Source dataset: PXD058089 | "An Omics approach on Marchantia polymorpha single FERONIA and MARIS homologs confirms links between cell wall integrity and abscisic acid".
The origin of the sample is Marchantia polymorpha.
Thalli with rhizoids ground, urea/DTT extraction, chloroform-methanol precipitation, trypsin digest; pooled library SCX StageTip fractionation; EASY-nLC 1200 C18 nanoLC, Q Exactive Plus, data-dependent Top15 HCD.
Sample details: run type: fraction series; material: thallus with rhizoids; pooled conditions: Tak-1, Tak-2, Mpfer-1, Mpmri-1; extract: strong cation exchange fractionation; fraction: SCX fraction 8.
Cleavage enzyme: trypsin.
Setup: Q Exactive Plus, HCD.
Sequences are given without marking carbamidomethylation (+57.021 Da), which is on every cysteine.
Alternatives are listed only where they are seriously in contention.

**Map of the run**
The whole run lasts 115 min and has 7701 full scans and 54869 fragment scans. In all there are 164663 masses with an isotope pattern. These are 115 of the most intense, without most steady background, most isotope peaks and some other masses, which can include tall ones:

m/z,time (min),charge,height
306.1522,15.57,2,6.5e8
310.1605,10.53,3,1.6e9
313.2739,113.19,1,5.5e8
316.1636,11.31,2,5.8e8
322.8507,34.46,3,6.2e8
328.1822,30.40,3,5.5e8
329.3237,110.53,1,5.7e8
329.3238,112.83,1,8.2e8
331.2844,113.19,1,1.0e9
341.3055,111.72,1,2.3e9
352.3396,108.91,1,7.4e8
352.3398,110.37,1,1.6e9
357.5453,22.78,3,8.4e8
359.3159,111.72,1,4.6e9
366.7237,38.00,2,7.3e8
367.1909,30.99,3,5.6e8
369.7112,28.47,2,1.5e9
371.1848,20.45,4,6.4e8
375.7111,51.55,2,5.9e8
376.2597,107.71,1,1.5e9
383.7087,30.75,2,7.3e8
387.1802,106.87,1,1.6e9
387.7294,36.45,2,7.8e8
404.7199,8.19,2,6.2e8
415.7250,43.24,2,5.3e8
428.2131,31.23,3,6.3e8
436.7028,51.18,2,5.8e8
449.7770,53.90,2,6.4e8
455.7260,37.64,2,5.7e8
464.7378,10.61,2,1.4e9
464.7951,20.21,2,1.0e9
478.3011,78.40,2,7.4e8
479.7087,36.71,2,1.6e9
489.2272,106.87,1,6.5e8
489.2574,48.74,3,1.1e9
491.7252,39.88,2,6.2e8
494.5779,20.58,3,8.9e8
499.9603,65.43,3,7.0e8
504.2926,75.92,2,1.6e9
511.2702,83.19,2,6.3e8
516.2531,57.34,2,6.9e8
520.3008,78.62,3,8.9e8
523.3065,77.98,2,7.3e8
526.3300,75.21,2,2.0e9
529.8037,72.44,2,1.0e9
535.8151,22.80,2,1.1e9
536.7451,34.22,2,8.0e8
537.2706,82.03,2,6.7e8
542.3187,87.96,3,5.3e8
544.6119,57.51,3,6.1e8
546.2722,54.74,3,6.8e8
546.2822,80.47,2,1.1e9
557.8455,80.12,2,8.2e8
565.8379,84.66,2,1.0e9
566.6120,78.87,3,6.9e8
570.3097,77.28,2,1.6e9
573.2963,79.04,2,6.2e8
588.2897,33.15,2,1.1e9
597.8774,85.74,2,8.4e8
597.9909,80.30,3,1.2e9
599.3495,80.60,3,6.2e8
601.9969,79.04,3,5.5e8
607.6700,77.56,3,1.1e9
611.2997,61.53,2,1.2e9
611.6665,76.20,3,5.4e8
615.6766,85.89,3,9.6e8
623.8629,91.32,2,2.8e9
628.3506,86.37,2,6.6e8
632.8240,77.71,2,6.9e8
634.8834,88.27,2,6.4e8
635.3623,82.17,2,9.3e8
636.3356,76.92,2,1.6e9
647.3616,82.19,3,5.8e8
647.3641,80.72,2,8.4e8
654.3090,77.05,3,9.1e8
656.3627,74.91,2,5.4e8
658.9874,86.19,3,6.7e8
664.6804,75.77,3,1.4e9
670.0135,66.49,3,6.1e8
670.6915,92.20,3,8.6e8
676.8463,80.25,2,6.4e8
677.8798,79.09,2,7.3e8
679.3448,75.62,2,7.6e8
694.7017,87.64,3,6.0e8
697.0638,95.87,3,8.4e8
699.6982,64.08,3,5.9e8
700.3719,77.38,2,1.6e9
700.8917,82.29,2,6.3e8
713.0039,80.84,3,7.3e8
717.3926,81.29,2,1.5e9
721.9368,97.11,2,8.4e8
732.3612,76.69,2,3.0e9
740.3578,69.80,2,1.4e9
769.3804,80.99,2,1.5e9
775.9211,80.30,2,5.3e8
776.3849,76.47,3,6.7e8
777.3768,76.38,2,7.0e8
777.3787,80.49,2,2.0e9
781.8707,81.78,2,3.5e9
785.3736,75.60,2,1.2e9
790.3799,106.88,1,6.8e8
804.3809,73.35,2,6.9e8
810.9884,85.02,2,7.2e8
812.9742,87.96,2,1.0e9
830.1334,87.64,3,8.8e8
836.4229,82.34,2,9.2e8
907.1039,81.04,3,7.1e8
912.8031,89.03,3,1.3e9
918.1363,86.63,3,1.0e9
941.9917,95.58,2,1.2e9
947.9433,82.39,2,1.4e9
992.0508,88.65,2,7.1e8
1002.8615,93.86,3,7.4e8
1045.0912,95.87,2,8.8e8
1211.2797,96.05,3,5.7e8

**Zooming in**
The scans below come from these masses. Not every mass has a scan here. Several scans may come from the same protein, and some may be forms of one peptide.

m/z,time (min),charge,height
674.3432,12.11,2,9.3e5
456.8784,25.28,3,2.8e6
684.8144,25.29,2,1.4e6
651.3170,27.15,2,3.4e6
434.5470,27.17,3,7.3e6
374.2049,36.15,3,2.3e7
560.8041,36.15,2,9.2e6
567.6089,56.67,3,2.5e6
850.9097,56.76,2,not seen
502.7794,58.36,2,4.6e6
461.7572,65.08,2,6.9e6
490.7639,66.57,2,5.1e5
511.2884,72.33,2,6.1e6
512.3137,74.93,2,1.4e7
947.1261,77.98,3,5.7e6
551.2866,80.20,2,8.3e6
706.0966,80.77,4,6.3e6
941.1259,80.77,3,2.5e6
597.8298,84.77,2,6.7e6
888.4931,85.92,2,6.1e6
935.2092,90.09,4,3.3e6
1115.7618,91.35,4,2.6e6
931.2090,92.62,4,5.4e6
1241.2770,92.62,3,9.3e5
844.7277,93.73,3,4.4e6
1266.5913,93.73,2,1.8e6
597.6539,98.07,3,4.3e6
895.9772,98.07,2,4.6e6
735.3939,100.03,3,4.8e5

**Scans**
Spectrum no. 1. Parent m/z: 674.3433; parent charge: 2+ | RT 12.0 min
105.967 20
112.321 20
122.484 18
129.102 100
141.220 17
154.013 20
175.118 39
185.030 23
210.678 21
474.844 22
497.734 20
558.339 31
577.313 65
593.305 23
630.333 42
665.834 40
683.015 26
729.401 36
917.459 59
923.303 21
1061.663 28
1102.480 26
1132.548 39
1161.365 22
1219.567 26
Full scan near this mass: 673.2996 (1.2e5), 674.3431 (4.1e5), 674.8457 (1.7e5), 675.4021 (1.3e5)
Explained peaks: y1 +R at 175.118, y6 at 630.333, y7 +V at 729.401, y9 +GM at 917.459, y11 +SQ at 1132.548, y12 +S at 1219.567, parent-NH3++ at 665.834
Hits:
  KSSQGMVGQQAAR: 0.99
Source protein: RuvB-like helicase (AXG93_1617s1250, A0A176W6I0)

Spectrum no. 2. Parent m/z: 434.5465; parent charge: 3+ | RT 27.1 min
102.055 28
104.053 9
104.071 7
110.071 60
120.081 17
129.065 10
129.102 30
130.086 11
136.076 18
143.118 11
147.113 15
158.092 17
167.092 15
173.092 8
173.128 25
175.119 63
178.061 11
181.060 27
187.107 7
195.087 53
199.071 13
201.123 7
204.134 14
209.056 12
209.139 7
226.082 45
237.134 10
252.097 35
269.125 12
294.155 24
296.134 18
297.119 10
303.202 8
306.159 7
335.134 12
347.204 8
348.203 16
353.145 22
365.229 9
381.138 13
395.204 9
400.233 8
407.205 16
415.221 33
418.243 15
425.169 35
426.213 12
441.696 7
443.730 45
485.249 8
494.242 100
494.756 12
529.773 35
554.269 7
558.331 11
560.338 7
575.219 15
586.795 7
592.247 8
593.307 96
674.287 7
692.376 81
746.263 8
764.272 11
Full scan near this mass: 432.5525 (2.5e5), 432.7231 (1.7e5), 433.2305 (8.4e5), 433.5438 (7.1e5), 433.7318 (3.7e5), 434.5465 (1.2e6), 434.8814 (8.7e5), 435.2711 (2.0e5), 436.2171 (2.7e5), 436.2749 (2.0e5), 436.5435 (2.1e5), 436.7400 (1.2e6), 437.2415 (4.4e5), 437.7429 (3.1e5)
Explained peaks: y1 +R at 175.119, y2 +M at 306.159, y3 +T at 407.205, y4 +S at 494.242, y5 +V at 593.307, y6 +V at 692.376, y7++ +H at 415.221, y8++ +G at 443.730, y10++ +AT at 529.773, y11++ +N at 586.795, y1-NH3 at 158.092, y9-H2O++ at 485.249, b2-H2O at 226.082, b3-H2O at 297.119, b6-H2O at 592.247, a1 at 102.055, internal-GH-CO at 167.092, internal-AT at 173.092, internal-VS at 187.107, internal-GH at 195.087, internal-HV-CO at 209.139, internal-HV at 237.134, internal-GHV at 294.155, internal-TGH at 296.134, internal-TGHV at 395.204, immonium M at 104.053, immonium H at 110.071
Hits:
  ENATGHVVSTMR: 0.99
Source protein: Cyclic nucleotide-binding domain-containing protein (AXG93_4620s1370, A0A176VY60)

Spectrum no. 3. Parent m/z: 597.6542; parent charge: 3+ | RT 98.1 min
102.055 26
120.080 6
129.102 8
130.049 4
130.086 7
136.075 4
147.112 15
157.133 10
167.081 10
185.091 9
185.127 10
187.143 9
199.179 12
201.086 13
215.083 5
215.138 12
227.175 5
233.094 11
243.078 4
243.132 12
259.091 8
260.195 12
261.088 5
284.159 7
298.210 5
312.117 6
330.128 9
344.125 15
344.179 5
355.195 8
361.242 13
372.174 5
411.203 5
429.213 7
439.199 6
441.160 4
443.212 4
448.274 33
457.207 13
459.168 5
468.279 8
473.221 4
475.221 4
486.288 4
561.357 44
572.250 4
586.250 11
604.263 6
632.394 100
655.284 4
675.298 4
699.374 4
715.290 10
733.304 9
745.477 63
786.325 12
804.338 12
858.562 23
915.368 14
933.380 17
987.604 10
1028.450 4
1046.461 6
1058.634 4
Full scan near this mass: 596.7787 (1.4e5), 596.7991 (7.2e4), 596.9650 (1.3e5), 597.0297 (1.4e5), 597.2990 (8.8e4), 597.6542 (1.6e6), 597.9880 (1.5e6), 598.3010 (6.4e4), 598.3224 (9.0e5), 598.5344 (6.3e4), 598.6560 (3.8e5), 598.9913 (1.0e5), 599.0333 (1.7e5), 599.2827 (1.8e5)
Explained peaks: y1 +K at 147.112, y2 +L at 260.195, y3 +T at 361.242, y4 +S at 448.274, y5 +L at 561.357, y6 +A at 632.394, y7 +L at 745.477, y8 +L at 858.562, y9 +E at 987.604, y10 +A at 1058.634, b2 +EM at 261.088, b4 +TL at 475.221, b5 +E at 604.263, b6 +E at 733.304, b7 +A at 804.338, b8 +E at 933.380, b9 +L at 1046.461, y1-H2O at 129.102, y1-NH3 at 130.086, b2-H2O at 243.078, b3-H2O at 344.125, b4-H2O at 457.207, b5-H2O at 586.250, b6-H2O at 715.290, b7-H2O at 786.325, b8-H2O at 915.368, b9-H2O at 1028.450, a1 at 102.055, a2 at 233.094, internal-LA-CO at 157.133, internal-LA at 185.127, internal-TL-CO at 187.143, internal-LL-CO at 199.179, internal-EA at 201.086, internal-TL at 215.138, internal-LL at 227.175, internal-LE at 243.132, internal-EE at 259.091, internal-LLA at 298.210, internal-EEA-H2O at 312.117, internal-EEA at 330.128, internal-TLE at 344.179, internal-LEE at 372.174, internal-LEEA at 443.212, internal-EEAE at 459.168, internal-TLEE at 473.221
Hits:
  EMTLEEAELLALSTLK: 0.99
Source protein: Proteasome subunit alpha type (AXG93_473s1150, A0A176W2E7)

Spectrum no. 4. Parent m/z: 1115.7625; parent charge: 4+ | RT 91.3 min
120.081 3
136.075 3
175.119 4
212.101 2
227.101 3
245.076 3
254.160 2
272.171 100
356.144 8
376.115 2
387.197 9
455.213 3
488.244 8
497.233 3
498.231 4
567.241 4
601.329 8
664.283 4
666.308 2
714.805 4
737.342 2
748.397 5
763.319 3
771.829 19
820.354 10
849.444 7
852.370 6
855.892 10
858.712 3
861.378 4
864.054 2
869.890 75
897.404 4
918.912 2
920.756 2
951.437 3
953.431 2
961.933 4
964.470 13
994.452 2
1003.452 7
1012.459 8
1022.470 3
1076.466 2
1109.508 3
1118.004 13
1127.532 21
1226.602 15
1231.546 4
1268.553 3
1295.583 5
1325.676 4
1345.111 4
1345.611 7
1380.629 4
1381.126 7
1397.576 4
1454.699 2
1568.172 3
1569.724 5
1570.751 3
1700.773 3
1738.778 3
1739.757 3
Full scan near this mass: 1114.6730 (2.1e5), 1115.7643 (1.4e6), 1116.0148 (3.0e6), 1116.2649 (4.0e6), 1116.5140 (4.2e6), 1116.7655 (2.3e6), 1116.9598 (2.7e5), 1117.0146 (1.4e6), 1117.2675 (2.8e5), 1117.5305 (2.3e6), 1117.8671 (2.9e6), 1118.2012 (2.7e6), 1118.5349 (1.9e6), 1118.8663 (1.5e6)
Explained peaks: y1 +R at 175.119, y2 +P at 272.171, y3 +D at 387.197, y4 +T at 488.244, y5 +L at 601.329, y6 +F at 748.397, y7 +T at 849.444, y8 +D at 964.470, y9 +Y at 1127.532, y10 +V at 1226.602, y11 +V at 1325.676, y12 +E at 1454.699, y13 +D at 1569.724, y14 +M at 1700.773, b2 +RP at 254.160, b4 +ED at 498.231, b9 at 1076.466, b11++ +HN at 664.283, b12++ +T at 714.805, b13++ +N at 771.829, b14++ +P at 820.354, b15 +V at 1738.778, b15++ at 869.890, b17++ +PS at 961.933, b18++ +T at 1012.459, b20++ +PN at 1118.004, b23++ +PEE at 1295.583, b23+++ at 864.054, b24++ +V at 1345.111, b25++ +A at 1380.629, b25+++ at 920.756, b28++ +MDE at 1568.172, y9-H2O at 1109.508, b13-NH3++ at 763.319, b15-NH3++ at 861.378, b17-NH3++ at 953.431, b18-H2O++ at 1003.452, b31-H2O++ at 1739.757, internal-NP at 212.101, internal-PE at 227.101, internal-ED at 245.076, internal-PEE at 356.144, internal-MDE at 376.115, internal-PEEV at 455.213, internal-PSTPN at 497.233, internal-PNPEE at 567.241, internal-PNPEEV at 666.308, immonium F at 120.081, immonium Y at 136.075, b24++ isotope at 1345.611, b25++ isotope at 1381.126
Hits:
  RPEDSQAYEHNTNPVPSTPNPEEVAMDEVVYDTFLTDPR: 0.99
Source protein: Cyclic nucleotide-binding domain-containing protein (AXG93_4620s1370, A0A176VY60)

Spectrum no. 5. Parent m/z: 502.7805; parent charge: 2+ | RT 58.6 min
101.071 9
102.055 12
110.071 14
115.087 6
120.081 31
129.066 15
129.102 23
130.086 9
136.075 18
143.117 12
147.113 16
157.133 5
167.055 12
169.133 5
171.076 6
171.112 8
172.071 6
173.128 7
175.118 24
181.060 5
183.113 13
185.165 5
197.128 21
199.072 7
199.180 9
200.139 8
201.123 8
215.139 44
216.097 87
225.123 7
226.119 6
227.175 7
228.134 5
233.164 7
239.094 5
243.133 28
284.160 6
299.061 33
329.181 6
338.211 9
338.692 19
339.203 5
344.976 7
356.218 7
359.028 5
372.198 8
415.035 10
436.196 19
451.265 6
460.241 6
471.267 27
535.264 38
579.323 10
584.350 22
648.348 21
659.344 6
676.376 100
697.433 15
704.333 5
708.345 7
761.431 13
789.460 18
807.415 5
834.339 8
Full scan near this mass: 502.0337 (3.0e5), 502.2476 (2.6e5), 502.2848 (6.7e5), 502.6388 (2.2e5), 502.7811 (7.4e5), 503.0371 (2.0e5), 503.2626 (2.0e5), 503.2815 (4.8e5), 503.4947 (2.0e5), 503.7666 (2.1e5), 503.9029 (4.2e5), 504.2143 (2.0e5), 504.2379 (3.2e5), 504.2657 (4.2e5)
Explained peaks: y1 +R at 175.118, y3 +LY at 451.265, y4 +Q at 579.323, y5 +P at 676.376, y5++ at 338.692, y6 +L at 789.460, b2 +TN at 216.097, b3 +L at 329.181, y5-NH3 at 659.344, b2-NH3 at 199.072, internal-LPQ at 339.203, immonium Q at 101.071, immonium Y at 136.075
Hits:
  TNLPQLYR: 0.99
Source protein: Cyclic nucleotide-binding domain-containing protein (AXG93_4620s1370, A0A176VY60)

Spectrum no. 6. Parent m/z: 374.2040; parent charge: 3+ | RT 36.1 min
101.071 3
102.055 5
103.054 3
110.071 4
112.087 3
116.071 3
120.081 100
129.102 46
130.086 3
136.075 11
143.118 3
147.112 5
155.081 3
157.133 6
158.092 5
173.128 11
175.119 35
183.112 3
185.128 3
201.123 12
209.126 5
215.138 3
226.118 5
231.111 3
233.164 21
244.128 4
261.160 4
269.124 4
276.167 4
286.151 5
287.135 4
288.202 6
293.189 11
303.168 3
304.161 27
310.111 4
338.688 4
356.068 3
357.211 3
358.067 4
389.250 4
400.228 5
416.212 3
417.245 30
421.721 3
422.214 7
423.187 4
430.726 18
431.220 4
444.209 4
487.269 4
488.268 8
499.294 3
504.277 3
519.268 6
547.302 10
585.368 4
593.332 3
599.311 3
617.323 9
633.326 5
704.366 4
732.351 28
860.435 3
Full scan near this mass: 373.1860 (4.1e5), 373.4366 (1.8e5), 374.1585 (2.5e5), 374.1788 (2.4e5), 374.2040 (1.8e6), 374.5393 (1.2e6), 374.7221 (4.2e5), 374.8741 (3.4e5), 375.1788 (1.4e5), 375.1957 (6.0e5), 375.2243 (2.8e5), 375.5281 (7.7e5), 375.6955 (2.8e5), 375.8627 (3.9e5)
Explained peaks: y1 +R at 175.119, y2 +E at 304.161, y3 +L at 417.245, y3++ at 209.126, y5 +EA at 617.323, y6 +D at 732.351, y7++ +K at 430.726, y8++ +I at 487.269, b2 +FI at 261.160, b3 +K at 389.250, b4 +D at 504.277, b5 +E at 633.326, b6 +A at 704.366, y1-NH3 at 158.092, y2-H2O at 286.151, y2-NH3 at 287.135, y5-H2O at 599.311, y7-H2O++ at 421.721, y7-NH3++ at 422.214, b4-NH3++ at 244.128, a2 at 233.164, internal-AL-CO at 157.133, internal-AL at 185.128, internal-IKD at 357.211, internal-KDEA at 444.209, immonium E at 102.055, immonium R-NH3 at 112.087, immonium F at 120.081
Hits:
  FIKDEALER: 0.99
Source protein: Ribosome-binding factor A (Mp_1g03290, A0AAF6AL15)

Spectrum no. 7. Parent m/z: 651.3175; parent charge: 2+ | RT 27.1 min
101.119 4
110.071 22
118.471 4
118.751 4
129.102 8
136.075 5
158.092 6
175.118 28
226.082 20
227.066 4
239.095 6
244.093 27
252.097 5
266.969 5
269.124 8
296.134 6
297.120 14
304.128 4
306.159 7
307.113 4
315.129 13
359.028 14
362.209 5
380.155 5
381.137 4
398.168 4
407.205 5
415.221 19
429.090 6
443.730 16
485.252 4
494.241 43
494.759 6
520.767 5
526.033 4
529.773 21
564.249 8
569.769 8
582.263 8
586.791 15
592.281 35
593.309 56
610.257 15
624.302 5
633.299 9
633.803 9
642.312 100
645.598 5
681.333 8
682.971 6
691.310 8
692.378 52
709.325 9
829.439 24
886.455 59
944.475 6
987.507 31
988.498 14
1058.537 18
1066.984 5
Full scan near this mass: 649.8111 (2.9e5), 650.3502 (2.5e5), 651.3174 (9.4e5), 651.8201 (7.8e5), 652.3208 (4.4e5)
Same neutral mass as scan 2, at another charge and at about the same time. Shared peaks include that scan's y3, y4, y5, y6, y7++, y8++, y10++ and y11++.
Explained peaks: y1 +R at 175.118, y2 +M at 306.159, y3 +T at 407.205, y4 +S at 494.241, y5 +V at 593.309, y6 +V at 692.378, y7 +H at 829.439, y7++ at 415.221, y8 +G at 886.455, y8++ at 443.730, y9 +T at 987.507, y10 +A at 1058.537, y10++ at 529.773, y11++ +N at 586.791, b2 +EN at 244.093, b3 +A at 315.129, b6 +TGH at 610.257, b7 +V at 709.325, y1-NH3 at 158.092, y9-H2O++ at 485.252, y10-H2O++ at 520.767, b2-H2O at 226.082, b2-NH3 at 227.066, b3-H2O at 297.120, b4-H2O at 398.168, b7-H2O at 691.310, a6 at 582.263, a7 at 681.333, parent-H2O++ at 642.312, internal-TGH at 296.134, immonium H at 110.071
Hits:
  ENATGHVVSTMR: 0.99
Source protein: Cyclic nucleotide-binding domain-containing protein (AXG93_4620s1370, A0A176VY60)

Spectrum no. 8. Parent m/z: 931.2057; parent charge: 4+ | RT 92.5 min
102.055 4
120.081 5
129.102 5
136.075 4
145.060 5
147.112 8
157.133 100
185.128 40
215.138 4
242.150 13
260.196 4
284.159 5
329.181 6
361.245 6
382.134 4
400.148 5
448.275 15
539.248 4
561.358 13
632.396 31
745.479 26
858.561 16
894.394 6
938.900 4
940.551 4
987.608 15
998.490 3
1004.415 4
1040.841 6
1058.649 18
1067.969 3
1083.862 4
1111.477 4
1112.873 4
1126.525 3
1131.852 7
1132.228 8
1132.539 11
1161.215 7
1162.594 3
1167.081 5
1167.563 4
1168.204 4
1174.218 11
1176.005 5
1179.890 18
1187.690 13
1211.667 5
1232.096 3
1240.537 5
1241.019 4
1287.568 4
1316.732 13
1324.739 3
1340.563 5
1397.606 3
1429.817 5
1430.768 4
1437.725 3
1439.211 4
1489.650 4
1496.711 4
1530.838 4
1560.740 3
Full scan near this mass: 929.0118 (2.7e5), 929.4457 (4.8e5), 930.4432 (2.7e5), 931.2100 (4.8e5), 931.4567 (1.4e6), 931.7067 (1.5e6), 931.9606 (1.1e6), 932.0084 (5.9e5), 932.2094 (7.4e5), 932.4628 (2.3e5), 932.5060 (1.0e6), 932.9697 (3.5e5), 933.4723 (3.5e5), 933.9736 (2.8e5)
Against scan 3, the neutral mass is about 1930.85 Da heavier. Recurring here: scan 3's y3, y4, y5, y6, y7, y8, y9 and y10.
Explained peaks: y1 +K at 147.112, y2 +L at 260.196, y3 +T at 361.245, y4 +S at 448.275, y5 +L at 561.358, y6 +A at 632.396, y7 +L at 745.479, y8 +L at 858.561, y9 +E at 987.608, y10 +A at 1058.649, y11 +E at 1187.690, y12 +E at 1316.732, y13 +L at 1429.817, y14 +T at 1530.838, y25++ at 1439.211, y28+++ +GAD at 1040.841, y29+++ +E at 1083.862, y30+++ +S at 1112.873, y33+++ +GSG at 1179.890, b2 +AI at 185.128, b3 +G at 242.150, b4 +S at 329.181, y1-H2O at 129.102, a2 at 157.133, internal-GS at 145.060, internal-TL at 215.138, immonium E at 102.055, immonium Y at 136.075
Hits:
  AIGSGSEGADSSLQEHYNKEMTLEEAELLALSTLK: 0.99
Source protein: Proteasome subunit alpha type (AXG93_473s1150, A0A176W2E7)

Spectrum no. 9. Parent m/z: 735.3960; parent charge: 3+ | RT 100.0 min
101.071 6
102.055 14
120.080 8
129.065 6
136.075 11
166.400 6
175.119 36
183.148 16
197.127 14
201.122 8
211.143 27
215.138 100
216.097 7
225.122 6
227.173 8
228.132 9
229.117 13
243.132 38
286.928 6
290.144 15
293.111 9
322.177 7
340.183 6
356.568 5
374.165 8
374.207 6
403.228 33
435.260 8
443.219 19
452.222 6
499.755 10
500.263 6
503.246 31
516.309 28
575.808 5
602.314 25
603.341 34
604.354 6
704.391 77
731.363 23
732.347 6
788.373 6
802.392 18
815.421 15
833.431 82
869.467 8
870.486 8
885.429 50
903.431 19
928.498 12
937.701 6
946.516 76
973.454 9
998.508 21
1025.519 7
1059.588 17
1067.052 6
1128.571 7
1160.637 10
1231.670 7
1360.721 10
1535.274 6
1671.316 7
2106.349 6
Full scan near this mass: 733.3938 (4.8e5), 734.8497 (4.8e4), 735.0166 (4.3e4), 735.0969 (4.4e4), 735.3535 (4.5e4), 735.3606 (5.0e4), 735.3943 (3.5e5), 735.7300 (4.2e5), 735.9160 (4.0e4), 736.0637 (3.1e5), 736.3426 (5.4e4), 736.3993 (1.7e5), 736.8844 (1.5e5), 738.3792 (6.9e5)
Explained peaks: y1 +R at 175.119, y2 +D at 290.144, y3 +L at 403.228, y4 +I at 516.309, y5 +S at 603.341, y6 +T at 704.391, y7 +E at 833.431, y8 +L at 946.516, y9 +I at 1059.588, y10 +T at 1160.637, y11 +A at 1231.670, y12 +E at 1360.721, b2 +EI at 243.132, b3 +P at 340.183, y7-H2O at 815.421, y8-H2O at 928.498, b2-H2O at 225.122, b3-H2O at 322.177, b4-H2O at 435.260, a1 at 102.055, a2 at 215.138, internal-IP-CO at 183.148, internal-SI at 201.122, internal-IP at 211.143, internal-IL at 227.173, internal-EV at 229.117, internal-YE at 293.111, internal-PLY at 374.207, internal-PLYE at 503.246, internal-PLYEV at 602.314, immonium Y at 136.075
Hits:
  EIPLYEVEATILETSILDR: 0.99
Source protein: DUF7906 domain-containing protein (AXG93_745s1040, A0A176VSH4)

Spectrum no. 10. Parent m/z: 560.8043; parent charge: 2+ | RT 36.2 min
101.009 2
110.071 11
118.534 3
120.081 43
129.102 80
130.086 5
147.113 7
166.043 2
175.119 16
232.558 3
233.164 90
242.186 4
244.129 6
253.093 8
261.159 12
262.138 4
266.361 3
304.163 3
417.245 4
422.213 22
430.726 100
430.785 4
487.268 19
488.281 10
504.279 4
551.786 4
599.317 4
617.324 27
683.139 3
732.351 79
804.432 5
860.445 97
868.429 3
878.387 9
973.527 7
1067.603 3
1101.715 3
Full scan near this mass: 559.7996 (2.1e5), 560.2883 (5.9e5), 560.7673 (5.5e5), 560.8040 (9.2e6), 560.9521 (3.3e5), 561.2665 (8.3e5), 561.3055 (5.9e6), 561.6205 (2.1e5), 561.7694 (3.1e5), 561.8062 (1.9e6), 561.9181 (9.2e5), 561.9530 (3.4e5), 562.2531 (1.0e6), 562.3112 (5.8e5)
Same neutral mass as scan 6, at another charge and at about the same time. The peaks in common include that scan's b4, y1, y2, y3, y5, y6, y7++ and y8++.
Explained peaks: y1 +R at 175.119, y2 +E at 304.163, y3 +L at 417.245, y4 +A at 488.281, y5 +E at 617.324, y6 +D at 732.351, y7 +K at 860.445, y7++ at 430.726, y8 +I at 973.527, y8++ at 487.268, b2 +FI at 261.159, b4 +KD at 504.279, y5-H2O at 599.317, y7-NH3++ at 422.213, b4-NH3++ at 244.129, a2 at 233.164, internal-IK at 242.186, immonium F at 120.081
Hits:
  FIKDEALER: 0.99
Source protein: Ribosome-binding factor A (Mp_1g03290, A0AAF6AL15)

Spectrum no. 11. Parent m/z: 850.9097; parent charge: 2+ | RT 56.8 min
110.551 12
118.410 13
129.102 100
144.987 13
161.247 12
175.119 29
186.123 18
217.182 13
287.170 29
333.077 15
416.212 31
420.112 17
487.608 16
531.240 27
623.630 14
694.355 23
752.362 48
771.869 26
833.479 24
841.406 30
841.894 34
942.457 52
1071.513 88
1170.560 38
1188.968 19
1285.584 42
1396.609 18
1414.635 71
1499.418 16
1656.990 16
Explained peaks: y1 +R at 175.119, y5 at 694.355, y6 +F at 841.406, y7 +T at 942.457, y8 +E at 1071.513, y9 +V at 1170.560, y10 +D at 1285.584, y11 +E at 1414.635, y12++ +K at 771.869, b3 +TGK at 287.170, b4 +E at 416.212, b5 +D at 531.240, y11-H2O at 1396.609, parent-H2O++ at 841.894, internal-GK at 186.123
Hits:
  TGKEDVETFYEVQR: 0.99
Source protein: Cyclic nucleotide-binding domain-containing protein (AXG93_4620s1370, A0A176VY60)

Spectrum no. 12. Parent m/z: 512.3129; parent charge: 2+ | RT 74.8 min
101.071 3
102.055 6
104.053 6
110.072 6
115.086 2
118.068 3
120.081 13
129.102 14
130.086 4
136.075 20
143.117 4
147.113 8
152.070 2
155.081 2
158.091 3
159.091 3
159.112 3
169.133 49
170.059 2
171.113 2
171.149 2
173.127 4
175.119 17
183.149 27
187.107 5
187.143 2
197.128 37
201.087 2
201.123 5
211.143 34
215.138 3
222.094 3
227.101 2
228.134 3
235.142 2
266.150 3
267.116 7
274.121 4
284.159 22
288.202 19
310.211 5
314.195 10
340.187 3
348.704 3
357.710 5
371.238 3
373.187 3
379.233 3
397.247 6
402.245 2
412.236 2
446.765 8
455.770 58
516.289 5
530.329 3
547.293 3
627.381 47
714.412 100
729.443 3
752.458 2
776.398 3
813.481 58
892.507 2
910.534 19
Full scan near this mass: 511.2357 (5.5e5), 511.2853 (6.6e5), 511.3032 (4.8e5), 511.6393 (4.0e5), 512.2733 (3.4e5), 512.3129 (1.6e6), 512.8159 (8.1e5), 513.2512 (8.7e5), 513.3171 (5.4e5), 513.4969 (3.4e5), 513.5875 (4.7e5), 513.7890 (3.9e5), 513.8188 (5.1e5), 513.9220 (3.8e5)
Explained peaks: y1 +R at 175.119, y2 +I at 288.202, y4 +LE at 530.329, y5 +P at 627.381, y5++ at 314.195, y6 +S at 714.412, y6++ at 357.710, y7 +V at 813.481, y8 +P at 910.534, y8++ at 455.770, b2 +LP at 211.143, b3 +V at 310.211, b4 +S at 397.247, y1-NH3 at 158.091, y6-H2O++ at 348.704, y8-H2O++ at 446.765, b4-H2O at 379.233, a2 at 183.149, internal-VS-CO at 159.112, internal-PV-CO at 169.133, internal-VS at 187.107, internal-PV at 197.128, internal-PVS-H2O at 266.150, internal-PVS at 284.159, internal-PLE at 340.187, immonium E at 102.055
Hits:
  LPVSPLEIR: 0.99
Source protein: Cyclic nucleotide-binding domain-containing protein (AXG93_4620s1370, A0A176VY60)

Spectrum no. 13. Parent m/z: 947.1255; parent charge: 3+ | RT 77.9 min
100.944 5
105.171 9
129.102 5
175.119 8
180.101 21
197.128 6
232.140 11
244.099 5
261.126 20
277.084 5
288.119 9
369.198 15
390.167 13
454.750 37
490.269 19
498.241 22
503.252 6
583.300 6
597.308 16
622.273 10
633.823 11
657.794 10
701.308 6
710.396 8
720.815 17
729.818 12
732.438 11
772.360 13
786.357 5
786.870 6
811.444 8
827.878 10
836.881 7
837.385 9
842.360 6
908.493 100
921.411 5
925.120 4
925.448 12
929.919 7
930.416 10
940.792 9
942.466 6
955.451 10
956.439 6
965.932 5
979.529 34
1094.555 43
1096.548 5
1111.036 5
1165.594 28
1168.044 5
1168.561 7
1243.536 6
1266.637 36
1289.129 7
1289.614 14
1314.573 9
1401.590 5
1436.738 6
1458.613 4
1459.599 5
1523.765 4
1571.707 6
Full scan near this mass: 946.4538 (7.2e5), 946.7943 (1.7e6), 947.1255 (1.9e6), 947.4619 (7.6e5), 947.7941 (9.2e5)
Explained peaks: y1 +R at 175.119, y2 +G at 232.140, y3 +H at 369.198, y4 +E at 498.241, y5 +V at 597.308, y6 +L at 710.396, y7 +T at 811.444, y8 +P at 908.493, y8++ at 454.750, y9 +A at 979.529, y9++ at 490.269, y10 +D at 1094.555, y11 +A at 1165.594, y11++ at 583.300, y12 +T at 1266.637, y12++ at 633.823, y14 +GL at 1436.738, y15 +S at 1523.765, y23++ at 1168.044, y25++ +EI at 1289.129, b2 +IM[Oxidation] at 261.126, b3 +E at 390.167, b4 +I at 503.252, b7 +DSH at 842.360, b8 +I at 955.451, b11 +GCA at 1243.536, b11++ at 622.273, b12 +A at 1314.573, b12++ at 657.794, b13++ +S at 701.308, b14++ +G at 729.818, b15 +L at 1571.707, b15++ at 786.357, b16++ +T at 836.881, b18++ +AD at 929.919, b2-CH4SO at 197.128, b14-H2O++ at 720.815, b16-H2O++ at 827.878, b19-H2O++ at 956.439, parent-CH4SO+++ at 925.120, internal-M[Oxidation]E at 277.084, internal-TAD at 288.119, b16++ isotope at 837.385, parent-CH4SO+++ isotope at 925.448, b18++ isotope at 930.416
Hits:
  IM[Oxidation]EIDSHIGCAASGLTADAPTLVEHGR isolated at M+2: 0.99
Source protein: Proteasome subunit alpha type (AXG93_473s1150, A0A176W2E7)

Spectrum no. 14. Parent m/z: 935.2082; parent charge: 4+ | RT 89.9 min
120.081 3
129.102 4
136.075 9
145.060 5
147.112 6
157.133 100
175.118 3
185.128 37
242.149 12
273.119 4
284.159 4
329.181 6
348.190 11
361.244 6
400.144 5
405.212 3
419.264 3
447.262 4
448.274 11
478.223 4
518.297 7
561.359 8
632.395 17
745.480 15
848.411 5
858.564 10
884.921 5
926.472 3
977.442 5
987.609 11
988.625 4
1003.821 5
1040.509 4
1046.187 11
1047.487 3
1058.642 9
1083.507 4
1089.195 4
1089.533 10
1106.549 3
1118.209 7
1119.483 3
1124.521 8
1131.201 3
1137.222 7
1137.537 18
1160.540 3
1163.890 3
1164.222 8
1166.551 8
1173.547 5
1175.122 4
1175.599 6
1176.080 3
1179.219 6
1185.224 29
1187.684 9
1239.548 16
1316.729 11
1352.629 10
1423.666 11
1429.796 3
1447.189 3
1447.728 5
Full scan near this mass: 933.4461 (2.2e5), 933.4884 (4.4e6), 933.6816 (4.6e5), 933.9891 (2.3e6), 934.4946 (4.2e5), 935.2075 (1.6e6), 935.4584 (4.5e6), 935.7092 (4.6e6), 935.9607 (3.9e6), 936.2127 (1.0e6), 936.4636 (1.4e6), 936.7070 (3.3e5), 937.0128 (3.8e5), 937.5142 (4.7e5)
Relative to scan 8, this peptide measures about 16.01 Da heavier. Recurring here: scan 8's y5, y6, y7, y8, y9, y10, y11 and y12. Moved by the same mass, divided by the ion's charge: scan 8's y28+++ to 1046.187, y29+++ to 1089.195, y30+++ to 1118.209, y33+++ to 1185.224.
Explained peaks: y1 +K at 147.112, y3 +TL at 361.244, y4 +S at 448.274, y5 +L at 561.359, y6 +A at 632.395, y7 +L at 745.480, y8 +L at 858.564, y9 +E at 987.609, y10 +A at 1058.642, y11 +E at 1187.684, y12 +E at 1316.729, y28+++ at 1046.187, y29+++ +E at 1089.195, y30+++ +S at 1118.209, y31+++ +G at 1137.222, y33+++ +GS at 1185.224, b2 +AI at 185.128, b3 +G at 242.149, b4 +S at 329.181, y1-H2O at 129.102, a2 at 157.133, internal-GS at 145.060, immonium Y at 136.075, y29+++ isotope at 1089.533
Hits:
  AIGSGSEGADSSLQEHYNKEM[Oxidation]TLEEAELLALSTLK: 0.99
Source protein: Proteasome subunit alpha type (AXG93_473s1150, A0A176W2E7)
Likely also present: LAYVALDFEQELDTSR [z=2] - y1 at 175.118, b3 at 348.190, b4 at 447.262, y4 at 478.223, b5 at 518.297, y7 at 848.411, y9 at 1124.521, y10 at 1239.548, y11 at 1352.629, y12 at 1423.666

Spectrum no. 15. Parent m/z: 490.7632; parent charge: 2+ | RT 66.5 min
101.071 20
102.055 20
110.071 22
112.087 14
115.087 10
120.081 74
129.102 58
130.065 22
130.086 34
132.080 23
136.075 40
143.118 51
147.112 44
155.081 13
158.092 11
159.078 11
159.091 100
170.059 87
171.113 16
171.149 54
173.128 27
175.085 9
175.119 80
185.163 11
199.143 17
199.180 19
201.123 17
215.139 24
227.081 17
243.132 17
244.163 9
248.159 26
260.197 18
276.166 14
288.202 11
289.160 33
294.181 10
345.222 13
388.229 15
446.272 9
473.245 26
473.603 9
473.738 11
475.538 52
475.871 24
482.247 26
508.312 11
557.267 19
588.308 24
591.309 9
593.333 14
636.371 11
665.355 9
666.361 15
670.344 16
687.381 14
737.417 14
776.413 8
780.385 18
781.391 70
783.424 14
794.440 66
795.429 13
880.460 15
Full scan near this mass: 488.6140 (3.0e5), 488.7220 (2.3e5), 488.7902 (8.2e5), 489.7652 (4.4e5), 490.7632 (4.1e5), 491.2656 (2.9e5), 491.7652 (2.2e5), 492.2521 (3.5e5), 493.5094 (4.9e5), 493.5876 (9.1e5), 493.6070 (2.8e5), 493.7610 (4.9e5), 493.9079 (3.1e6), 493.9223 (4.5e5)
Explained peaks: y1 +K at 147.112, y2 +T at 248.159, y4 +FL at 508.312, y5 +Q at 636.371, y6 +T at 737.417, y7 +G at 794.440, y1-H2O at 129.102, y1-NH3 at 130.086, parent-NH3++ at 482.247, immonium Q at 101.071, immonium F at 120.081, immonium W at 159.091
Hits:
  WGTQFLTK: 0.95
Source protein: DUF7906 domain-containing protein (AXG93_745s1040, A0A176VSH4)

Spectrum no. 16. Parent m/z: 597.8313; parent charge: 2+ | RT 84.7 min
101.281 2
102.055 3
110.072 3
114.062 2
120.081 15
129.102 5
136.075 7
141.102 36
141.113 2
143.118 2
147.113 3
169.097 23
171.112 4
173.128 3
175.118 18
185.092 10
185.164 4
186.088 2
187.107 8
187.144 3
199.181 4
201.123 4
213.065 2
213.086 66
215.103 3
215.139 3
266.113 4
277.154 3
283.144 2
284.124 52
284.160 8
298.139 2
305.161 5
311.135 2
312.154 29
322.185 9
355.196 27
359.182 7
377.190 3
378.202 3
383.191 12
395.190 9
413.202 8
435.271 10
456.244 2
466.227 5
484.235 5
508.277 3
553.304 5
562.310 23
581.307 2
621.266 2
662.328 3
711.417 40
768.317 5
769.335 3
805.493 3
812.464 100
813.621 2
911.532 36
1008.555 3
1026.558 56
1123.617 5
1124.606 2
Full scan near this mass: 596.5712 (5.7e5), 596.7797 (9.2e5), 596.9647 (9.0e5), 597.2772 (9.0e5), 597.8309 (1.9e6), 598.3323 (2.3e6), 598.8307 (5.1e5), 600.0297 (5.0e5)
Explained peaks: y1 +R at 175.118, y2 +F at 322.185, y3 +I at 435.271, y5 +IY at 711.417, y6 +T at 812.464, y7 +V at 911.532, y8 +D at 1026.558, y9 +P at 1123.617, y9++ at 562.310, b2 +AP at 169.097, b3 +D at 284.124, b4 +V at 383.191, b5 +T at 484.235, y2-NH3 at 305.161, y4-NH3 at 581.307, y8-H2O at 1008.555, y9-H2O++ at 553.304, b3-H2O at 266.113, b5-H2O at 466.227, a2 at 141.102, a4 at 355.196, a5 at 456.244, internal-VT-CO at 173.128, internal-PD-CO at 185.092, internal-DV-CO at 187.107, internal-TI-CO at 187.144, internal-VT at 201.123, internal-PD at 213.086, internal-DV at 215.103, internal-TI at 215.139, internal-IY at 277.154, internal-PDV at 312.154, internal-TIY at 378.202, internal-PDVT at 413.202, immonium F at 120.081, immonium Y at 136.075
Hits:
  APDVTIYIFR: 0.99
Source protein: Uncharacterized protein (AXG93_4027s1260, A0A176W5U7)

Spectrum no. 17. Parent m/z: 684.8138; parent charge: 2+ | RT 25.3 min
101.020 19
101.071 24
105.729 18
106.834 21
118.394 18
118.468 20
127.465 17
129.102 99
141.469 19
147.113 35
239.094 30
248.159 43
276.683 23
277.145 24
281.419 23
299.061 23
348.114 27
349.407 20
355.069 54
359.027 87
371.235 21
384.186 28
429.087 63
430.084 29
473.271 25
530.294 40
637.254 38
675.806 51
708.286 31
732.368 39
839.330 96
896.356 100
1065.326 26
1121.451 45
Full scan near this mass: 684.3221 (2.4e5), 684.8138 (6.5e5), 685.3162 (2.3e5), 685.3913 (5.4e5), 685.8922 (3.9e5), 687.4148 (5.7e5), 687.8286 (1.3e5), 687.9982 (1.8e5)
Explained peaks: y1 +K at 147.113, y2 +T at 248.159, y4 +PQ at 473.271, y5 +G at 530.294, y7 +AM at 732.368, b5 at 637.254, b6 +A at 708.286, b7 +M at 839.330, b8 +G at 896.356, b10 +PQ at 1121.451, y1-H2O at 129.102, parent-H2O++ at 675.806, internal-GPQT at 384.186, immonium Q at 101.071
Hits:
  SRDYDAMGPQTK: 0.99
Source protein: RuvB-like helicase (AXG93_1617s1250, A0A176W6I0)

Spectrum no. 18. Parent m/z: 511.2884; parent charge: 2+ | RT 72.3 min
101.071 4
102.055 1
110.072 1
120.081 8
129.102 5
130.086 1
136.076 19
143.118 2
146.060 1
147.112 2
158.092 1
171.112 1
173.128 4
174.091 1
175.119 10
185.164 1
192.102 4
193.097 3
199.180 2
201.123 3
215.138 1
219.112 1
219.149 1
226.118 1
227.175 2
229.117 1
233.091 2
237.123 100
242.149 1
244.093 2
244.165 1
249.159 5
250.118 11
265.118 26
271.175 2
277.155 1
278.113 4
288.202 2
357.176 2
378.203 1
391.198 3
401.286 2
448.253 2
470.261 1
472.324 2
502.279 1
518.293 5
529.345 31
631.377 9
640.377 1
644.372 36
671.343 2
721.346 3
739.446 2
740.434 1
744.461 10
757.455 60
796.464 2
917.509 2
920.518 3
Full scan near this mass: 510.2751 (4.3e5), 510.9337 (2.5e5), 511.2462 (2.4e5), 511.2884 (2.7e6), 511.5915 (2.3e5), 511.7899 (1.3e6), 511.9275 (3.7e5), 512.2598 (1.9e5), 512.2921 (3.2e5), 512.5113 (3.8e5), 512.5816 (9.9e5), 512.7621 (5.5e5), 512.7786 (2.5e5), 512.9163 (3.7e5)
Explained peaks: y1 +R at 175.119, y2 +L at 288.202, y3 +L at 401.286, y4 +A at 472.324, y5 +G at 529.345, y6 +D at 644.372, y7 +L at 757.455, y8 +Y at 920.518, b2 +TY at 265.118, b3 +L at 378.203, y1-NH3 at 158.092, y2-NH3 at 271.175, y7-H2O at 739.446, y7-NH3 at 740.434, a2 at 237.123, parent-H2O++ at 502.279, internal-LL-CO at 199.180, internal-LD-CO at 201.123, internal-LL at 227.175, internal-LD at 229.117, internal-GAL at 242.149, internal-DGA at 244.093, internal-YL-CO at 249.159, internal-YL at 277.155, internal-LDGA at 357.176, immonium Y at 136.076
Hits:
  TYLDGALLR: 0.99
Source protein: DUF7906 domain-containing protein (AXG93_745s1040, A0A176VSH4)

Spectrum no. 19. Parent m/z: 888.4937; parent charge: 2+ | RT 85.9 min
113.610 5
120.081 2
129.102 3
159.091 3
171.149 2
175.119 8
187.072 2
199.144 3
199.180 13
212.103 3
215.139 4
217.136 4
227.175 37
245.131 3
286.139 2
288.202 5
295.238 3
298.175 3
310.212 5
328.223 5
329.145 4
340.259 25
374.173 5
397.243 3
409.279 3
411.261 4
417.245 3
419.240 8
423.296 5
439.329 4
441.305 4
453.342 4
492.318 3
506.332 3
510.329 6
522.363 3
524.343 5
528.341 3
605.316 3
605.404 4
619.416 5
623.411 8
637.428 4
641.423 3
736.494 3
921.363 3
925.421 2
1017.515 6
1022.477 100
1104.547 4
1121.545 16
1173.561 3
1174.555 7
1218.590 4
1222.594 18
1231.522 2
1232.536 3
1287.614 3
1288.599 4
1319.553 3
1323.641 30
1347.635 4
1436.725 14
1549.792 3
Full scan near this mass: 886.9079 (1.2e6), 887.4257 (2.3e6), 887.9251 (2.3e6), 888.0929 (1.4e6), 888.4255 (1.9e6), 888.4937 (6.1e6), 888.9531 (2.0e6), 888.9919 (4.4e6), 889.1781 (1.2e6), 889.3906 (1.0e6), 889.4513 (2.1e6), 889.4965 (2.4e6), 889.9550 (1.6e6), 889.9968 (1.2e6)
Explained peaks: y1 +R at 175.119, y2 +I at 288.202, y3 +E at 417.245, y7 at 925.421, y8 +P at 1022.477, y9 +V at 1121.545, y10 +T at 1222.594, y11 +T at 1323.641, y12 +I at 1436.725, b2 +LL at 227.175, b3 +I at 340.259, b4 +I at 453.342, b6-H2O at 637.428, b7-H2O at 736.494, a2 at 199.180, internal-IT at 215.139, internal-TVP at 298.175, internal-IIT-H2O at 310.212, internal-IIT at 328.223, internal-LIIT at 441.305
Hits:
  LLIITTVPYSEEEIR: 0.99
Source protein: RuvB-like helicase (AXG93_1617s1250, A0A176W6I0)

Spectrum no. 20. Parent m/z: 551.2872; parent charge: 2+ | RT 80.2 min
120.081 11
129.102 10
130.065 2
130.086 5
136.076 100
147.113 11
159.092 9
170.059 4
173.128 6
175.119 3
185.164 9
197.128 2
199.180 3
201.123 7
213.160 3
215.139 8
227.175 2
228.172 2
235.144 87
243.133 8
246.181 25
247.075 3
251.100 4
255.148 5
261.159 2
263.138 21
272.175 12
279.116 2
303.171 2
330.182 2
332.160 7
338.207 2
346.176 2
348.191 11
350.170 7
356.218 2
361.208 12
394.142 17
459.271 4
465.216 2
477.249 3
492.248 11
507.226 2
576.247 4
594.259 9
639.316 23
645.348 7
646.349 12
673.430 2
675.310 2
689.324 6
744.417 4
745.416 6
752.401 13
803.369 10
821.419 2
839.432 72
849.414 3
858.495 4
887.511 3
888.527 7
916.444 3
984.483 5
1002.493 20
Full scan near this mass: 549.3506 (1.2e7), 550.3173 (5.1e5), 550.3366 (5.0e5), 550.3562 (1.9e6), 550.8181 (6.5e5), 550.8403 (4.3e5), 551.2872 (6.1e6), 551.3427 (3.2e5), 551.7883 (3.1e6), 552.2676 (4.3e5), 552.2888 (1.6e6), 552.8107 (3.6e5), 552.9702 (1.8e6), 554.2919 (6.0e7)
Explained peaks: y1 +K at 147.113, y2 +V at 246.181, y3 +D at 361.208, y4 +M at 492.248, y5 +F at 639.316, y6 +L at 752.401, y7 +S at 839.432, y8 +Y at 1002.493, b2 +VY at 263.138, b3 +S at 350.170, y1-H2O at 129.102, y1-NH3 at 130.086, y2-H2O at 228.172, y7-H2O at 821.419, y8-H2O at 984.483, b3-H2O at 332.160, a2 at 235.144, internal-SL-CO at 173.128, internal-SL at 201.123, internal-MD at 247.075, internal-YS at 251.100, internal-LF at 261.159, internal-FM at 279.116, internal-SLF-H2O at 330.182, internal-SLF at 348.191, internal-FMD at 394.142, internal-LFMD at 507.226, immonium F at 120.081, immonium Y at 136.076
Hits:
  VYSLFMDVK: 0.99
Source protein: RuvB-like helicase (AXG93_1617s1250, A0A176W6I0)

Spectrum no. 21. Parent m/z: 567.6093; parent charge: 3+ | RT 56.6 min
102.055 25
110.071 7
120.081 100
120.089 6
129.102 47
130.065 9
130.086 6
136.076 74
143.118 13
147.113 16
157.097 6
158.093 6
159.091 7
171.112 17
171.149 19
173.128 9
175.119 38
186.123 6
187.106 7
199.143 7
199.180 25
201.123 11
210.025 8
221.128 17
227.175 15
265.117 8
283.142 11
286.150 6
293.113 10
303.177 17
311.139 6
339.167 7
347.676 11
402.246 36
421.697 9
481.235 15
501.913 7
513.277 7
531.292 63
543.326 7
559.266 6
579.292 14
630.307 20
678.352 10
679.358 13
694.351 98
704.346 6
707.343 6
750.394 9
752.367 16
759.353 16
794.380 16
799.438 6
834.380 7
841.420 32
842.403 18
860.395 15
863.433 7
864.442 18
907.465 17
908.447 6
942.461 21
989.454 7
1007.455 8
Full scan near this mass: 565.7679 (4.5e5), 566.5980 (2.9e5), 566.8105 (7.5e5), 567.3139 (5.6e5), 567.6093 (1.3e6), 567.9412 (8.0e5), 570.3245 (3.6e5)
Same neutral mass as scan 11, in a different charge state and at about the same time. The peaks in common include that scan's y1, y5, y6 and y7.
Explained peaks: y1 +R at 175.119, y2 +Q at 303.177, y3 +V at 402.246, y4 +E at 531.292, y5 +Y at 694.351, y5++ at 347.676, y6 +F at 841.420, y7 +T at 942.461, b6 at 630.307, b7 +E at 759.353, b8 +T at 860.395, b9 +F at 1007.455, y1-NH3 at 158.093, y2-NH3 at 286.150, y4-H2O at 513.277, y5-NH3++ at 339.167, b8-H2O++ at 421.697, b9-H2O at 989.454, internal-GK at 186.123, internal-YE-CO at 265.117, internal-FY-CO at 283.142, internal-YE at 293.113, internal-FY at 311.139, immonium E at 102.055, immonium F at 120.081, immonium Y at 136.076
Hits:
  TGKEDVETFYEVQR: 0.99
Source protein: Cyclic nucleotide-binding domain-containing protein (AXG93_4620s1370, A0A176VY60)

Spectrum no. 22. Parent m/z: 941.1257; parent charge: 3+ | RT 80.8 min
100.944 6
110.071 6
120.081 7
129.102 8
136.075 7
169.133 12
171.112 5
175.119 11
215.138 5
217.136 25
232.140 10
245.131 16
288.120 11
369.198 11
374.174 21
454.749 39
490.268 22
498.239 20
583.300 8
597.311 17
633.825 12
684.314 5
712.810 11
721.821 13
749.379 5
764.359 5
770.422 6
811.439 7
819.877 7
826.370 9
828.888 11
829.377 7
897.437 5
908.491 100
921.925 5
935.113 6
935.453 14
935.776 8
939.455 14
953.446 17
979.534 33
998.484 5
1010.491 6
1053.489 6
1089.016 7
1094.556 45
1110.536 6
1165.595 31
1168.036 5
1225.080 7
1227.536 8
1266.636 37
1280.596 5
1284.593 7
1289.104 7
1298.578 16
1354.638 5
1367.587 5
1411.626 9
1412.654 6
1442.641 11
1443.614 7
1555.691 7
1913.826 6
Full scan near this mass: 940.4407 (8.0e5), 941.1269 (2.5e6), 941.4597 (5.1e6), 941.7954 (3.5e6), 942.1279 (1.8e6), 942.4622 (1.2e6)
Explained peaks: y1 +R at 175.119, y2 +G at 232.140, y3 +H at 369.198, y4 +E at 498.239, y5 +V at 597.311, y7 +TL at 811.439, y8 +P at 908.491, y8++ at 454.749, y9 +A at 979.534, y9++ at 490.268, y10 +D at 1094.556, y11 +A at 1165.595, y11++ at 583.300, y12 +T at 1266.636, y12++ at 633.825, y20++ at 998.484, y22++ +SH at 1110.536, y25++ +EID at 1289.104, y26++ +M at 1354.638, b2 +IM at 245.131, b3 +E at 374.174, b7 at 826.370, b8 +I at 939.455, b11 +GCA at 1227.536, b12 +A at 1298.578, b14 +SG at 1442.641, b14++ at 721.821, b16++ +LT at 828.888, b18++ +AD at 921.925, b13-H2O at 1367.587, b13-H2O++ at 684.314, b14-H2O++ at 712.810, b16-H2O++ at 819.877, a2 at 217.136, parent-H2O+++ at 935.113, parent-NH3+++ at 935.453, internal-IG at 171.112, internal-LT at 215.138, internal-TAD at 288.120, immonium H at 110.071
Hits:
  IMEIDSHIGCAASGLTADAPTLVEHGR: 0.99
Source protein: Proteasome subunit alpha type (AXG93_473s1150, A0A176W2E7)

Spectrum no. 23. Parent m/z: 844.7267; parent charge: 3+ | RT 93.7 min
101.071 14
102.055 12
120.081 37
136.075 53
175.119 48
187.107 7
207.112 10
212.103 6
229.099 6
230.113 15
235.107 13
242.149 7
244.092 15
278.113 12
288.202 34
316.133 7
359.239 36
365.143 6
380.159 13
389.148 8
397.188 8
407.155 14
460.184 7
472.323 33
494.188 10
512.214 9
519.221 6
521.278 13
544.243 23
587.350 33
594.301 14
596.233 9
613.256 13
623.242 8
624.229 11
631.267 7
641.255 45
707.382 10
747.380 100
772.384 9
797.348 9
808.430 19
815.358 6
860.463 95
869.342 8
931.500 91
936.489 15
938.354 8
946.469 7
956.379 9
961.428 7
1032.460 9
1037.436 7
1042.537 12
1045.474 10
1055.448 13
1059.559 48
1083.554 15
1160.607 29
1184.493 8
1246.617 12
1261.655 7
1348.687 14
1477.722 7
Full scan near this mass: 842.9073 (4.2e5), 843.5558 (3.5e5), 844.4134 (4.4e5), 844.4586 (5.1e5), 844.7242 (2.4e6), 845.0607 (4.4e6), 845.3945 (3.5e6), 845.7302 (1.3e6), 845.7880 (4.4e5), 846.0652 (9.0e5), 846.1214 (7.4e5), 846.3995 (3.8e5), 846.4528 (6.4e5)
Explained peaks: y1 +R at 175.119, y2 +L at 288.202, y3 +A at 359.239, y4 +L at 472.323, y5 +D at 587.350, y6 +C at 747.380, y7 +L at 860.463, y8 +A at 931.500, y9 +Q at 1059.559, y10 +T at 1160.607, y11 +T at 1261.655, y12 +S at 1348.687, y13 +E at 1477.722, y17++ at 946.469, b2 +FS at 235.107, b4 +YN at 512.214, b5 +E at 641.255, b7 +PM at 869.342, b8 +S at 956.379, b9 +V at 1055.448, b10 +E at 1184.493, y9-NH3 at 1042.537, y9-H2O++ at 521.278, b3-H2O at 380.159, b5-H2O at 623.242, b5-NH3 at 624.229, b9-H2O at 1037.436, a2 at 207.112, a5 at 613.256, internal-SV at 187.107, internal-TQ-H2O at 212.103, internal-PM at 229.099, internal-TQ at 230.113, internal-NE at 244.092, internal-YN at 278.113, internal-PMS at 316.133, internal-SYN at 365.143, internal-LCD at 389.148, internal-YNE at 407.155, internal-ALCD at 460.184, internal-SYNE at 494.188, internal-PMSVE at 544.243, immonium Q at 101.071, immonium E at 102.055, immonium F at 120.081, immonium Y at 136.075
Hits:
  FSYNEPMSVESTTQALCDLALR: 0.99
Source protein: Proteasome subunit alpha type (AXG93_473s1150, A0A176W2E7)

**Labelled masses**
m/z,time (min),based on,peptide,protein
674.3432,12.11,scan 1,KSSQGMVGQQAAR,RuvB-like helicase (A0A176W6I0)
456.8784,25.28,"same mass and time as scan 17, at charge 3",SRDYDAMGPQTK,RuvB-like helicase (A0A176W6I0)
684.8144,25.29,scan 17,SRDYDAMGPQTK,RuvB-like helicase (A0A176W6I0)
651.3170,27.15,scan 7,ENATGHVVSTMR,Cyclic nucleotide-binding domain-containing protein (A0A176VY60)
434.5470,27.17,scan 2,ENATGHVVSTMR,Cyclic nucleotide-binding domain-containing protein (A0A176VY60)
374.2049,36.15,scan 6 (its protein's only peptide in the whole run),FIKDEALER,Ribosome-binding factor A (A0AAF6AL15) (rests on one peptide)
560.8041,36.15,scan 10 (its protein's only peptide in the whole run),FIKDEALER,Ribosome-binding factor A (A0AAF6AL15) (rests on one peptide)
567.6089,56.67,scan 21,TGKEDVETFYEVQR,Cyclic nucleotide-binding domain-containing protein (A0A176VY60)
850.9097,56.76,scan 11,TGKEDVETFYEVQR,Cyclic nucleotide-binding domain-containing protein (A0A176VY60)
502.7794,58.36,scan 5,TNLPQLYR,Cyclic nucleotide-binding domain-containing protein (A0A176VY60)
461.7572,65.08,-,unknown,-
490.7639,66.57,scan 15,WGTQFLTK,DUF7906 domain-containing protein (A0A176VSH4)
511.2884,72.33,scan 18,TYLDGALLR,DUF7906 domain-containing protein (A0A176VSH4)
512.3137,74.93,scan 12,LPVSPLEIR,Cyclic nucleotide-binding domain-containing protein (A0A176VY60)
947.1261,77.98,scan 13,IM[Oxidation]EIDSHIGCAASGLTADAPTLVEHGR isolated at M+2,Proteasome subunit alpha type (A0A176W2E7)
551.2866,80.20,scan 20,VYSLFMDVK,RuvB-like helicase (A0A176W6I0)
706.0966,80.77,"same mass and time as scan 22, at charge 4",IMEIDSHIGCAASGLTADAPTLVEHGR,Proteasome subunit alpha type (A0A176W2E7)
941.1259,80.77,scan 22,IMEIDSHIGCAASGLTADAPTLVEHGR,Proteasome subunit alpha type (A0A176W2E7)
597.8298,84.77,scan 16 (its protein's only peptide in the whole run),APDVTIYIFR,Uncharacterized protein (A0A176W5U7) (rests on one peptide)
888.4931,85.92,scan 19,LLIITTVPYSEEEIR,RuvB-like helicase (A0A176W6I0)
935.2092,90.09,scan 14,AIGSGSEGADSSLQEHYNKEM[Oxidation]TLEEAELLALSTLK,Proteasome subunit alpha type (A0A176W2E7)
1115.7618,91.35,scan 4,RPEDSQAYEHNTNPVPSTPNPEEVAMDEVVYDTFLTDPR,Cyclic nucleotide-binding domain-containing protein (A0A176VY60)
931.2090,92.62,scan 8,AIGSGSEGADSSLQEHYNKEMTLEEAELLALSTLK,Proteasome subunit alpha type (A0A176W2E7)
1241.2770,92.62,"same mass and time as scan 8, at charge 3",AIGSGSEGADSSLQEHYNKEMTLEEAELLALSTLK,Proteasome subunit alpha type (A0A176W2E7)
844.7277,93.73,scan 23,FSYNEPMSVESTTQALCDLALR,Proteasome subunit alpha type (A0A176W2E7)
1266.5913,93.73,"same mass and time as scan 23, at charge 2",FSYNEPMSVESTTQALCDLALR,Proteasome subunit alpha type (A0A176W2E7)
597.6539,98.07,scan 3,EMTLEEAELLALSTLK,Proteasome subunit alpha type (A0A176W2E7)
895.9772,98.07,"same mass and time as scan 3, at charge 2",EMTLEEAELLALSTLK,Proteasome subunit alpha type (A0A176W2E7)
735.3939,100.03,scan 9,EIPLYEVEATILETSILDR,DUF7906 domain-containing protein (A0A176VSH4)

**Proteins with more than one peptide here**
- Scans 1, 17, 19 and 20: 4 peptides of RuvB-like helicase (AXG93_1617s1250, A0A176W6I0). These scans cover residues 37-49, 209-220, 351-365 and 426-434 of its 464 residues.
- Scans 2, 4, 5, 7, 11, 12 and 21: 5 peptides of Cyclic nucleotide-binding domain-containing protein (AXG93_4620s1370, A0A176VY60). These scans cover residues 140-151, 242-249, 290-303, 333-371 and 385-393 of its 525 residues.
- Scans 3, 8, 13, 14, 22 and 23: 4 peptides of Proteasome subunit alpha type (AXG93_473s1150, A0A176W2E7). These scans cover residues 67-93, 101-122 and 167-201 of its 249 residues.
- Scans 9, 15 and 18: 3 peptides of DUF7906 domain-containing protein (AXG93_745s1040, A0A176VSH4). These scans cover residues 167-185, 444-452 and 507-514 of its 828 residues.